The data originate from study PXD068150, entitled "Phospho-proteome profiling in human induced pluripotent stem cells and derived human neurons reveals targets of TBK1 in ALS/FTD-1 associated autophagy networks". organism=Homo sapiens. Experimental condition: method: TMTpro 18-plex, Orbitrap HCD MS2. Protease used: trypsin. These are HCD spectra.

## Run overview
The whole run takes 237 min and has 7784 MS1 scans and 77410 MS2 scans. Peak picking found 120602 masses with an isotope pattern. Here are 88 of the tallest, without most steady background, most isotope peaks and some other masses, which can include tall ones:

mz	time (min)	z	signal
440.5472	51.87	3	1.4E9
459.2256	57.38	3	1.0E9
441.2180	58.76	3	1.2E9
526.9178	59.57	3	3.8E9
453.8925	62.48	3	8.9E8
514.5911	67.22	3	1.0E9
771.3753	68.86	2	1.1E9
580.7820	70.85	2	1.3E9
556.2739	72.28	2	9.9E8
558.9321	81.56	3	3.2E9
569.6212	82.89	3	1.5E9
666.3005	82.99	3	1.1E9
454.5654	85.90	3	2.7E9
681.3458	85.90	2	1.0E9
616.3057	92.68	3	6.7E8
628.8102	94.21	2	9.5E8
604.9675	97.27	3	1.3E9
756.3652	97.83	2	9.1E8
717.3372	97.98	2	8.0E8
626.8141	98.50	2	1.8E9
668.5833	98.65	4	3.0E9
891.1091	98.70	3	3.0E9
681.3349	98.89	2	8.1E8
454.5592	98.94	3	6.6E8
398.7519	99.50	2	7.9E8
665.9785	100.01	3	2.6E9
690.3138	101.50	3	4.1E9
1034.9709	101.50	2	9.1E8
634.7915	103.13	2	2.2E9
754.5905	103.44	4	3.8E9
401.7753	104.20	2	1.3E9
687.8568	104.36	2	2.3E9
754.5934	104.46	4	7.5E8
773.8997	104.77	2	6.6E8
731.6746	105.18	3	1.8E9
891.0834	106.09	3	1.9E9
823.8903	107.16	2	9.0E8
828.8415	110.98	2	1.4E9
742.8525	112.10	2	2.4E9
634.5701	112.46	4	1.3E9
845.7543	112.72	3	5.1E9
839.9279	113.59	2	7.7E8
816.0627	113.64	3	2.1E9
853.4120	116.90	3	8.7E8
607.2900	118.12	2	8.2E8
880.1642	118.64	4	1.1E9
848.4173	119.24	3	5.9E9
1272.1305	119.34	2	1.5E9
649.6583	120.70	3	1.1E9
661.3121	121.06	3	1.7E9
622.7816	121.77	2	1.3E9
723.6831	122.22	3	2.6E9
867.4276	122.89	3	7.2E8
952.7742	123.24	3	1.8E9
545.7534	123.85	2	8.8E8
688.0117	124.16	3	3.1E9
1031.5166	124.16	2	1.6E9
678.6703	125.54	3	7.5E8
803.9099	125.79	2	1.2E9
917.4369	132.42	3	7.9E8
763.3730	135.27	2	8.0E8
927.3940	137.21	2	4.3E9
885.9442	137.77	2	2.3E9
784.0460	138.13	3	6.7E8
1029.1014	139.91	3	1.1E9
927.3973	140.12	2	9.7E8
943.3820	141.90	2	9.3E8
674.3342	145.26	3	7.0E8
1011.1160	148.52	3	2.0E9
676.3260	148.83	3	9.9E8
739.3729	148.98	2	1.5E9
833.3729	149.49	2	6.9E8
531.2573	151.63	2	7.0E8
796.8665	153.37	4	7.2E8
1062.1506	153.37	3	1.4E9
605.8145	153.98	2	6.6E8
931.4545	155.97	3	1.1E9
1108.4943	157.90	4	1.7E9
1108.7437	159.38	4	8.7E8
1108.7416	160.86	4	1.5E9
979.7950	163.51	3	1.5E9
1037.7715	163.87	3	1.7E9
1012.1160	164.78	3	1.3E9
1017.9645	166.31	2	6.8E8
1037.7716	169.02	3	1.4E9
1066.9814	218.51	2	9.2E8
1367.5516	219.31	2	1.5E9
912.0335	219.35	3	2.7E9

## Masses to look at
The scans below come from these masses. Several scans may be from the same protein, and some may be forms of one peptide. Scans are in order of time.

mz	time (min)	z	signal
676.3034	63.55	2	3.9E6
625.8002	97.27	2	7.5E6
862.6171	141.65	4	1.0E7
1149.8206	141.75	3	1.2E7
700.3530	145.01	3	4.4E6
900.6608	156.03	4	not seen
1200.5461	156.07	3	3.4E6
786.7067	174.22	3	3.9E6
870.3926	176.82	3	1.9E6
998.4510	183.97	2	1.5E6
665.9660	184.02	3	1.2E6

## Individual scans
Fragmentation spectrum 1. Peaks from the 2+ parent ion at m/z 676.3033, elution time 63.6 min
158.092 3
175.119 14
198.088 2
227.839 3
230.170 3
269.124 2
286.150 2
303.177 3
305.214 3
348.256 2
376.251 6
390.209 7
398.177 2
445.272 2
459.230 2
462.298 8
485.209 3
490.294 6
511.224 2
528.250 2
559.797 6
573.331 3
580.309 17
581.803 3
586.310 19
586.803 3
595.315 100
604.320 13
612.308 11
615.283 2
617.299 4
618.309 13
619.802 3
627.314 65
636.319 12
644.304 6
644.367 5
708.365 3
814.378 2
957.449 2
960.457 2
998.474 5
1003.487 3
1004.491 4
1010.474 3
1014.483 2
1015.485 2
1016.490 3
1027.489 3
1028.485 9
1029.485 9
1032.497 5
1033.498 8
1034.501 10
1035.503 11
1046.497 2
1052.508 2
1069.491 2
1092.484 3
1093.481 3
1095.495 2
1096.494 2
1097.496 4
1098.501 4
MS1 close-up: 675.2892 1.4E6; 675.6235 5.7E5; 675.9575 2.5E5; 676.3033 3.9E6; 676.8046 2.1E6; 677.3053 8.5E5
Marked peaks: 158.092: y1-NH3, 175.119: y1, 286.150: y2-NH3, 303.177: y2, 305.214: tag ion, 348.256: a1, 376.251: b1, 390.209: y3, 459.230: y4-H3PO4, 462.298: a2, 490.294: b2, 573.331: b3-CH4SO, 617.299: y6-H3PO4, 627.314: precursor-H3PO4(2+), 644.304: precursor-CH4SO(2+), 644.367: b4-CH4SO, 708.365: b4
Sequences that fit:
#1 [TMTpro]-ANM[Oxidation]ASS[Phospho]SQR: more likely than not, 80%
#2 [TMTpro]-ANM[Oxidation]AS[Phospho]SSQR: less likely, 15%
Positional isomers that this scan does not fully resolve.

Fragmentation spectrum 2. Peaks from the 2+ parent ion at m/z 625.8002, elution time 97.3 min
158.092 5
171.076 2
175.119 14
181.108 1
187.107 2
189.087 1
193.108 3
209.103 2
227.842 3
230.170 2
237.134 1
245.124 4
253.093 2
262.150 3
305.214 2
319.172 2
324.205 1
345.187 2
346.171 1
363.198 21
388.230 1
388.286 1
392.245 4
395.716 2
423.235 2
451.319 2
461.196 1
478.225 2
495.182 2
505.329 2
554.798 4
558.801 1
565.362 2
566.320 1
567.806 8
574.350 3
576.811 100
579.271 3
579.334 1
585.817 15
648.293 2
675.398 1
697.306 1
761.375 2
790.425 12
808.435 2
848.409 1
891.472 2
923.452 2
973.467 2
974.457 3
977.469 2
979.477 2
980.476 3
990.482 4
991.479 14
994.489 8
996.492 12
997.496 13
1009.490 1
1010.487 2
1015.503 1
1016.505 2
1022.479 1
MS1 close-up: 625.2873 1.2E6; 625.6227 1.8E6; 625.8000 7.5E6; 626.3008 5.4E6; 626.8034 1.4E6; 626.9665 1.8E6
Marked peaks: 158.092: y1-NH3, 171.076: internal TS-H2O, 175.119: y1, 189.087: internal TS, 245.124: y2-NH3, 262.150: y2, 305.214: tag ion, 345.187: y3-H2O, 346.171: y3-NH3, 363.198: y3, 392.245: b1, 461.196: y4-NH3, 478.225: y4, 505.329: b2, 574.350: b3-H3PO4, 576.811: precursor-H3PO4(2+), 579.271: y5, 648.293: y6-H3PO4, 675.398: b4-H3PO4, 761.375: y7-H3PO4, 790.425: b5-H3PO4, 891.472: b6-H3PO4
Sequences that fit:
#1 [TMTpro]-SLS[Phospho]TDTSR: almost certain, 98%

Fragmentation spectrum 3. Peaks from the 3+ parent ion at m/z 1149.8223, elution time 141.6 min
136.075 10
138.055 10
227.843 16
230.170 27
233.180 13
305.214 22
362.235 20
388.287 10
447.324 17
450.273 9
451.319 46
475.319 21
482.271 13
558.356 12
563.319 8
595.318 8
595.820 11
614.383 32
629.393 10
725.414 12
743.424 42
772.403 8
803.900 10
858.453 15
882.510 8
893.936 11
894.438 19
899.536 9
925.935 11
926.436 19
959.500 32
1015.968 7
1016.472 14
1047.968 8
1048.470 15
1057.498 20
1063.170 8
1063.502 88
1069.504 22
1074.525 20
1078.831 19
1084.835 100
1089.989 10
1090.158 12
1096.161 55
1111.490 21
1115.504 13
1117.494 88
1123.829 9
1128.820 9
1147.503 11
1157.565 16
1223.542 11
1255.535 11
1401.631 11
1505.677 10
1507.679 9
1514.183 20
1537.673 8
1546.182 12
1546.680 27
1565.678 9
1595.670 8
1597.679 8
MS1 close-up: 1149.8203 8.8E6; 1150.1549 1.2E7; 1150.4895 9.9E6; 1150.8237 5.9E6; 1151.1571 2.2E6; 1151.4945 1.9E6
Marked peaks: 136.075: imm. Y, 305.214: tag ion, 362.235: b1, 447.324: a2, 451.319: y1, 475.319: b2, 482.271: b7(2+), 558.356: b3-CH4SO, 595.318: b9(2+), 595.820: b9(2+) iso1, 614.383: y2, 629.393: b4-CH4SO, 725.414: y3-H2O, 743.424: y3, 803.900: b13-H3PO4(2+), 858.453: y4, 899.536: b7-CH4SO, 925.935: b15-H3PO4(2+), 926.436: b15-H3PO4(2+) iso1, 959.500: y5, 1047.968: b17-H3PO4(2+), 1048.470: b17-H3PO4(2+) iso1, 1057.498: y6-NH3, 1074.525: y6, 1157.565: y7-H3PO4, 1255.535: y7, 1401.631: y9-H3PO4
Sequences that fit:
#1 [TMTpro]-GLM[Oxidation]AGGRPEGQYS[Phospho]EDEDT[Phospho]DTDEYK[TMTpro]: almost certain, 99%

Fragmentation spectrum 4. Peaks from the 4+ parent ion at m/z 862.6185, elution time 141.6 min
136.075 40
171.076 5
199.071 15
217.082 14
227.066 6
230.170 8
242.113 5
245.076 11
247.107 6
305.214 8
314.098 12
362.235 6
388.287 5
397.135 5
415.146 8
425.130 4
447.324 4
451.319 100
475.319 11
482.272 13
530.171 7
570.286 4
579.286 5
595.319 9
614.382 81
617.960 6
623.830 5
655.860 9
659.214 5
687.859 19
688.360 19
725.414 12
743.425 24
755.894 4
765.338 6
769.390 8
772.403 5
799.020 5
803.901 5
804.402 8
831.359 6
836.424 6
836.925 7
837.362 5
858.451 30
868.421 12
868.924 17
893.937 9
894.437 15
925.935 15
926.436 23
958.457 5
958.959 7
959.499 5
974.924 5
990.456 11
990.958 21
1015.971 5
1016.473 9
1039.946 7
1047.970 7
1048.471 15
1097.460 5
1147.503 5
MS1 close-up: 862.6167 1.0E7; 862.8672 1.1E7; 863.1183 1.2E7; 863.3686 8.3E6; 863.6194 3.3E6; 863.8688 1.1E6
The same neutral mass as scan 3, in a different charge state and at about the same time. Recurring here: that scan's b2, b7(2+), b9(2+), y1, y2, y3, y4 and y5.
Marked peaks: 136.075: imm. Y, 199.071: internal DT-H2O, 217.082: internal DT, 227.066: internal ED-H2O, 245.076: internal ED, 305.214: tag ion, 362.235: b1, 447.324: a2, 451.319: y1, 475.319: b2, 482.272: b7(2+), 579.286: y7-H3PO4(2+), 595.319: b9(2+), 614.382: y2, 623.830: b10(2+), 687.859: b11(2+), 688.360: b11(2+) iso1, 725.414: y3-H2O, 743.425: y3, 769.390: b12(2+), 803.901: b13-H3PO4(2+), 804.402: b13-H3PO4(2+) iso1, 858.451: y4, 868.421: b14-H3PO4(2+), 868.924: b14-H3PO4(2+) iso1, 925.935: b15-H3PO4(2+), 926.436: b15-H3PO4(2+) iso1, 959.499: y5, 974.924: b15(2+), 990.456: b16-H3PO4(2+), 990.958: b16-H3PO4(2+) iso1, 1047.970: b17-H3PO4(2+), 1048.471: b17-H3PO4(2+) iso1
Sequences that fit:
#1 [TMTpro]-GLM[Oxidation]AGGRPEGQYS[Phospho]EDEDT[Phospho]DTDEYK[TMTpro]: highly likely, 90%
#2 [TMTpro]-GLM[Oxidation]AGGRPEGQYS[Phospho]EDEDTDT[Phospho]DEYK[TMTpro]: less likely, 10%
Positional isomers that this scan does not fully resolve.

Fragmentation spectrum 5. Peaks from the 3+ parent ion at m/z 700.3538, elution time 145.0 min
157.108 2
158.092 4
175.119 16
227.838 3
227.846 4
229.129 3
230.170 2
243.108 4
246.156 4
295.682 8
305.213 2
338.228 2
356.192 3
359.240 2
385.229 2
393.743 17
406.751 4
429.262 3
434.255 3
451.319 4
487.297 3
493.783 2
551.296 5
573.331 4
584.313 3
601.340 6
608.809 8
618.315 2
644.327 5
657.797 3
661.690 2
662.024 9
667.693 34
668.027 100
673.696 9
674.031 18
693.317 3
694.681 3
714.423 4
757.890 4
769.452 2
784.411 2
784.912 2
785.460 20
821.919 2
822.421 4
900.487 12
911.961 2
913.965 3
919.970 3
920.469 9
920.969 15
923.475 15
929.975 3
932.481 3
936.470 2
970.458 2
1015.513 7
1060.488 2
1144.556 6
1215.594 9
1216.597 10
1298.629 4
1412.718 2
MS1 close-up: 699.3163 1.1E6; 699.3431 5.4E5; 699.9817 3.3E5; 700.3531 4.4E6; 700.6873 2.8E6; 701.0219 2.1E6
Marked peaks: 157.108: y1-H2O, 158.092: y1-NH3, 175.119: y1, 229.129: y2-NH3, 243.108: internal NQ, 246.156: y2, 295.682: b2(2+), 305.213: tag ion, 356.192: internal LNQ, 359.240: y3, 393.743: b4-H3PO4(2+), 429.262: b5-H3PO4(2+), 434.255: b1, 487.297: y4, 493.783: b6-H3PO4(2+), 551.296: b7-H3PO4(2+), 573.331: b2-NH3, 584.313: y5-NH3, 601.340: y5, 608.809: b8-H3PO4(2+), 644.327: b9-H3PO4(2+), 657.797: b8(2+), 667.693: precursor-H3PO4(3+), 693.317: b9(2+), 694.681: precursor-NH3(3+), 714.423: y6, 757.890: b11-H3PO4(2+), 784.411: y14-H3PO4(2+), 784.912: y14-H3PO4(2+) iso1, 785.460: y7, 821.919: b12-H3PO4(2+), 900.487: y8, 1015.513: y9, 1144.556: y10, 1215.594: y11, 1216.597: y11 iso1, 1298.629: y12-H3PO4
Sequences that fit:
#1 [TMTpro]-ERLT[Phospho]AEDDALNQIAR: almost certain, 99%

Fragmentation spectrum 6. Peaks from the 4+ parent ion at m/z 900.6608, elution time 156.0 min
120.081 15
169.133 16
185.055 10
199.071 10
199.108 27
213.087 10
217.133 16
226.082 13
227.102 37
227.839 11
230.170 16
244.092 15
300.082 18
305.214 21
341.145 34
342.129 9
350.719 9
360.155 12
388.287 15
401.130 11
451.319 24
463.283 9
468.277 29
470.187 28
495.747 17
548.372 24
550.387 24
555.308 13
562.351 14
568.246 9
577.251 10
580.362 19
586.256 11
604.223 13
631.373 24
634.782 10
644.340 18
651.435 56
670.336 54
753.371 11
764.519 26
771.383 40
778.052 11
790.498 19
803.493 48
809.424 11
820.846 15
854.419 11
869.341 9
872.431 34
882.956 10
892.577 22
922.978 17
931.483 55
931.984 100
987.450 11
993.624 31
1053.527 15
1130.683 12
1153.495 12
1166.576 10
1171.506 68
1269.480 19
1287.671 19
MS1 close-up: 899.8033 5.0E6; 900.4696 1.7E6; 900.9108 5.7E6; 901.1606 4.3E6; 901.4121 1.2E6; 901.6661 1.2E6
Marked peaks: 120.081: imm. F, 199.108: internal PE-CO, 213.087: internal DP, 226.082: internal EN-H2O, 227.102: internal PE, 244.092: internal EN, 305.214: tag ion, 341.145: internal PEN, 342.129: internal DPE, 360.155: internal PFD, 468.277: b1, 470.187: internal PENE, 550.387: y2, 555.308: b2, 604.223: internal PFDED, 651.435: y3, 670.336: b3, 753.371: b4-H2O, 764.519: y4, 771.383: b4, 809.424: y11(2+), 854.419: b5-H2O, 872.431: b5, 882.956: y12(2+), 892.577: y5, 931.483: y13(2+), 931.984: y13(2+) iso1, 987.450: b6, 993.624: y6, 1130.683: y7, 1171.506: b8-H3PO4, 1269.480: b8
Sequences that fit:
#1 [TMTpro]-YSDTTDS[Phospho]DPENEPFDEDQHTQITK[TMTpro]V: almost certain, 99%

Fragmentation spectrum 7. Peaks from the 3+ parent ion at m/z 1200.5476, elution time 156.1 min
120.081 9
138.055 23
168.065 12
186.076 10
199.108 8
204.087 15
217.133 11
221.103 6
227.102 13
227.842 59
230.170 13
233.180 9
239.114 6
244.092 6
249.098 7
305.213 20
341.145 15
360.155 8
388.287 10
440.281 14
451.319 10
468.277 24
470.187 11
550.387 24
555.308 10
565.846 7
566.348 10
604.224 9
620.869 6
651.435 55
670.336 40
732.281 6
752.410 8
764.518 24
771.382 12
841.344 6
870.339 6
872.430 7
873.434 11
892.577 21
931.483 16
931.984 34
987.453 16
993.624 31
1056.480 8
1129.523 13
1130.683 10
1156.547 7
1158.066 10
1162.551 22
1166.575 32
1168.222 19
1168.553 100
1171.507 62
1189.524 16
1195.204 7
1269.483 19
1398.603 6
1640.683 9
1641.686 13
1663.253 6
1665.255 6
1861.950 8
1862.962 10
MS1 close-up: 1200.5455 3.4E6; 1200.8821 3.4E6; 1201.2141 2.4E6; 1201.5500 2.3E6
Same neutral mass as scan 6, in a different charge state and at about the same time. The peaks in common include scan 6's b8, y2, y3, y4, y5, y6, y7 and y13(2+).
Marked peaks: 120.081: imm. F, 199.108: internal PE-CO, 221.103: internal HT-H2O, 227.102: internal PE, 239.114: internal HT, 244.092: internal EN, 305.213: tag ion, 341.145: internal PEN, 360.155: internal PFD, 440.281: a1, 468.277: b1, 470.187: internal PENE, 550.387: y2, 555.308: b2, 565.846: y7(2+), 566.348: y7(2+) iso1, 604.224: internal PFDED, 620.869: y8-H2O(2+), 651.435: y3, 670.336: b3, 732.281: internal PFDEDQ, 764.518: y4, 771.382: b4, 872.430: b5, 892.577: y5, 931.483: y13(2+), 931.984: y13(2+) iso1, 987.453: b6, 993.624: y6, 1056.480: b7-H3PO4, 1130.683: y7, 1171.507: b8-H3PO4, 1269.483: b8, 1640.683: b12-H3PO4, 1641.686: b12-H3PO4 iso1, 1861.950: y13, 1862.962: y13 iso1
Sequences that fit:
#1 [TMTpro]-YSDTTDS[Phospho]DPENEPFDEDQHTQITK[TMTpro]V: almost certain, 99%

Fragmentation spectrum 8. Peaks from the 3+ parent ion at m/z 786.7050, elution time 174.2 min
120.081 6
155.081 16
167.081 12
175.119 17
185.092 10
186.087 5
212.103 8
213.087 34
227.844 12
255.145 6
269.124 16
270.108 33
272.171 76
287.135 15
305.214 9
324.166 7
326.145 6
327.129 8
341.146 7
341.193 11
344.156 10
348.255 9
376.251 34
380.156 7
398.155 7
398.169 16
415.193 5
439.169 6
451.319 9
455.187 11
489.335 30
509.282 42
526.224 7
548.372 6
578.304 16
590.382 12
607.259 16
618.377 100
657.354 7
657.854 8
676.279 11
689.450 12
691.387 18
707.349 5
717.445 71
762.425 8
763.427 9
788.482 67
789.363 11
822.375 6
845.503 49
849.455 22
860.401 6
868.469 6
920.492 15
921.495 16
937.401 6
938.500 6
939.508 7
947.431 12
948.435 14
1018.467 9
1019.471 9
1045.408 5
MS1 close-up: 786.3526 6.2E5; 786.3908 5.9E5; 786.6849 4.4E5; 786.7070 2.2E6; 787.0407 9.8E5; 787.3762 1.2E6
Marked peaks: 155.081: internal GP, 175.119: y1, 185.092: internal PD-CO, 186.087: internal GQ, 213.087: internal PD, 255.145: y2-NH3, 269.124: internal QAS-H2O, 270.108: internal GPD, 272.171: y2, 287.135: internal QAS, 305.214: tag ion, 327.129: internal GPDG, 341.146: internal AGPD, 341.193: y3-H3PO4, 344.156: internal GQAS, 348.255: a1, 376.251: b1, 398.169: internal PDGQ, 439.169: y3, 489.335: b2, 509.282: y5-H3PO4, 590.382: a3, 607.259: y5, 618.377: b3, 676.279: y6-H3PO4, 689.450: a4, 717.445: b4, 788.482: b5, 789.363: y7-H3PO4, 845.503: b6, 860.401: y8-H3PO4, 947.431: y9-H3PO4, 948.435: y9-H3PO4 iso1, 1018.467: y10-H3PO4, 1019.471: y10-H3PO4 iso1, 1045.408: y9
Sequences that fit:
#1 [TMTpro]-ALEVAGPDGQASAIS[Phospho]PAS[Phospho]PR: almost certain, 99%

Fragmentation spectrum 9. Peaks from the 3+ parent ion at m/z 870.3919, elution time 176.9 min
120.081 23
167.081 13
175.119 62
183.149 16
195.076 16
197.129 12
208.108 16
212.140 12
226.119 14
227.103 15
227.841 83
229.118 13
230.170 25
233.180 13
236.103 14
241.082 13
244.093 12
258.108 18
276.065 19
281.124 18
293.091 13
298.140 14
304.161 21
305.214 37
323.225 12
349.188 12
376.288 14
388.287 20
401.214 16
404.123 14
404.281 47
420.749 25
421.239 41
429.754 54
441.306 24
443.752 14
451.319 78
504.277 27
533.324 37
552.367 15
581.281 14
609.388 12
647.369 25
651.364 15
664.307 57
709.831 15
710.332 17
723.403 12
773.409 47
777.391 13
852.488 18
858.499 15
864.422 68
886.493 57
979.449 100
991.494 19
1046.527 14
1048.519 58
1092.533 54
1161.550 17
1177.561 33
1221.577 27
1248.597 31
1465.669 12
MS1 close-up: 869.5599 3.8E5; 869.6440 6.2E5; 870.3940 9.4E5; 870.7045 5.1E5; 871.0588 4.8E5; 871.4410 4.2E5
Marked peaks: 175.119: y1, 229.118: internal ID, 244.093: internal EN, 258.108: internal QE, 276.065: internal C[Carbamidomethyl]D, 304.161: y2, 305.214: tag ion, 376.288: a1, 404.123: internal C[Carbamidomethyl]DQ, 404.281: b1, 504.277: y4, 533.324: b2, 647.369: b3, 664.307: y5, 773.409: b5-H3PO4, 777.391: y6, 864.422: y7, 886.493: b6-H3PO4, 979.449: y8, 1046.527: b7-H3PO4, 1092.533: y9, 1161.550: b8-H3PO4, 1221.577: y10
Sequences that fit:
#1 [TMTpro]-VENGS[Phospho]LC[Carbamidomethyl]DQEIDSIC[Carbamidomethyl]SIER selected as M+1: almost certain, 99%

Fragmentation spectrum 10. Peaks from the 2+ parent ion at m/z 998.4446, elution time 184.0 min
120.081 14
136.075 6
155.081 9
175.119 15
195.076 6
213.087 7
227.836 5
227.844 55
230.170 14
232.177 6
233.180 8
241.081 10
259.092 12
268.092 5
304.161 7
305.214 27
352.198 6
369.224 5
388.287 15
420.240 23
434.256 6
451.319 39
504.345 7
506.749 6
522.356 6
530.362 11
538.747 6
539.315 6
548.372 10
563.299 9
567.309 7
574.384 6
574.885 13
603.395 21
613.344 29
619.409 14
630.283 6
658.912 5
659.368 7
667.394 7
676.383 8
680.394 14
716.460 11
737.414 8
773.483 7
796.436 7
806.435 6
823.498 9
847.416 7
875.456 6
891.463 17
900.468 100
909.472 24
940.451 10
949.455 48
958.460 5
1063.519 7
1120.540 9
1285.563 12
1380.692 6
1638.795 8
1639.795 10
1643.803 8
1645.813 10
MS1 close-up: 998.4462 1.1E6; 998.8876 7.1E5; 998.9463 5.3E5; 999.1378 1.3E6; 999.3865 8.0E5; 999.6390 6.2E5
Marked peaks: 120.081: imm. F, 305.214: tag ion, 420.240: b1, 451.319: y1, 539.315: a2, 567.309: b2, 667.394: y3, 680.394: b3, 737.414: b4, 796.436: y4, 806.435: b5-H3PO4, 949.455: precursor-H3PO4(2+)
Sequences that fit:
#1 [TMTpro]-DFLGS[Phospho]S[Phospho]EESEK[TMTpro]: almost certain, 99%

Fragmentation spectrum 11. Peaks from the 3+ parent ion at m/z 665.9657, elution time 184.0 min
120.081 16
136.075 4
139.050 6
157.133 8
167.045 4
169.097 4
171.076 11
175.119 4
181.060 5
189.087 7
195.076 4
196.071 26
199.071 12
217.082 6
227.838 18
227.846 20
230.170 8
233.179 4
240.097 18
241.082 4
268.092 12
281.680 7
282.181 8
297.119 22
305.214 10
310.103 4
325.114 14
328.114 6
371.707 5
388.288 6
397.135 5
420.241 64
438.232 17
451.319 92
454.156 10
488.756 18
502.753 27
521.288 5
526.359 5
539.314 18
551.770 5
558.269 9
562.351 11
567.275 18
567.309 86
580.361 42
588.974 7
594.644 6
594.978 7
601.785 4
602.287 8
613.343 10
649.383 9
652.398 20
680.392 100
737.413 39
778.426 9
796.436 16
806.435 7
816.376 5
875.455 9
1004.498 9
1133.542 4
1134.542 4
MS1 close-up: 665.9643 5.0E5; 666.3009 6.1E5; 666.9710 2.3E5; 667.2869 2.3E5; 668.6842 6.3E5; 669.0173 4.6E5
Same neutral mass as scan 10, at another charge and at about the same time. Recurring here: scan 10's b1, b2, b3, b4, y1 and y4.
Marked peaks: 120.081: imm. F, 189.087: internal ES-CO, 199.071: internal ES-H2O, 217.082: internal ES, 281.680: y2-H2O(2+), 305.214: tag ion, 420.241: b1, 451.319: y1, 539.314: a2, 562.351: y2-H2O, 567.309: b2, 580.361: y2, 649.383: y3-H2O, 652.398: a3, 680.392: b3, 737.413: b4, 778.426: y4-H2O, 796.436: y4, 806.435: b5-H3PO4
Sequences that fit:
#1 [TMTpro]-DFLGS[Phospho]S[Phospho]EESEK[TMTpro]: more likely than not, 75%
#2 [TMTpro]-DFLGSS[Phospho]EES[Phospho]EK[TMTpro]: less likely, 15%
#3 [TMTpro]-DFLGS[Phospho]SEES[Phospho]EK[TMTpro]: less likely, 10%
Positional isomers that this scan does not fully resolve.

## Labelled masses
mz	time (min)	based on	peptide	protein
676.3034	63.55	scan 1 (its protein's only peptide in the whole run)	[TMTpro]-ANM[Oxidation]ASS[Phospho]SQR (site uncertain)	CETN2 (rests on one peptide)
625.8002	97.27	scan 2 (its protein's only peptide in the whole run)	[TMTpro]-SLS[Phospho]TDTSR	TEX2 (rests on one peptide)
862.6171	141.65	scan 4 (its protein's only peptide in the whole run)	[TMTpro]-GLM[Oxidation]AGGRPEGQYS[Phospho]EDEDT[Phospho]DTDEYK[TMTpro] (site uncertain)	RIC8A (rests on one peptide)
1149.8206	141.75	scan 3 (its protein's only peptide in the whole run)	[TMTpro]-GLM[Oxidation]AGGRPEGQYS[Phospho]EDEDT[Phospho]DTDEYK[TMTpro]	RIC8A (rests on one peptide)
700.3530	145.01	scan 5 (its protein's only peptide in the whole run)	[TMTpro]-ERLT[Phospho]AEDDALNQIAR	LRRFIP1 (rests on one peptide)
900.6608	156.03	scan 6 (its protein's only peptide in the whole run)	[TMTpro]-YSDTTDS[Phospho]DPENEPFDEDQHTQITK[TMTpro]V	PTEN (rests on one peptide)
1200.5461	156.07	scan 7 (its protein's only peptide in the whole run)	[TMTpro]-YSDTTDS[Phospho]DPENEPFDEDQHTQITK[TMTpro]V	PTEN (rests on one peptide)
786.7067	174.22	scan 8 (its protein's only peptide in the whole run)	[TMTpro]-ALEVAGPDGQASAIS[Phospho]PAS[Phospho]PR	BRME1 (rests on one peptide)
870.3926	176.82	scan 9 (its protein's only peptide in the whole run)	[TMTpro]-VENGS[Phospho]LC[Carbamidomethyl]DQEIDSIC[Carbamidomethyl]SIER selected as M+1	PTEN (rests on one peptide)
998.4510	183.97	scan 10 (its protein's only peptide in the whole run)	[TMTpro]-DFLGS[Phospho]S[Phospho]EESEK[TMTpro]	LLGL1 (rests on one peptide)
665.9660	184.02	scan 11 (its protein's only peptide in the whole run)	[TMTpro]-DFLGS[Phospho]S[Phospho]EESEK[TMTpro] (site uncertain)	LLGL1 (rests on one peptide)

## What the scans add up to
- Scans 6, 7 and 9: 2 peptides of Phosphatidylinositol 3,4,5-trisphosphate 3-phosphatase and dual-specificity protein phosphatase PTEN (PTEN, P60484). These scans cover residues 290-308 and 379-403 of its 403 residues.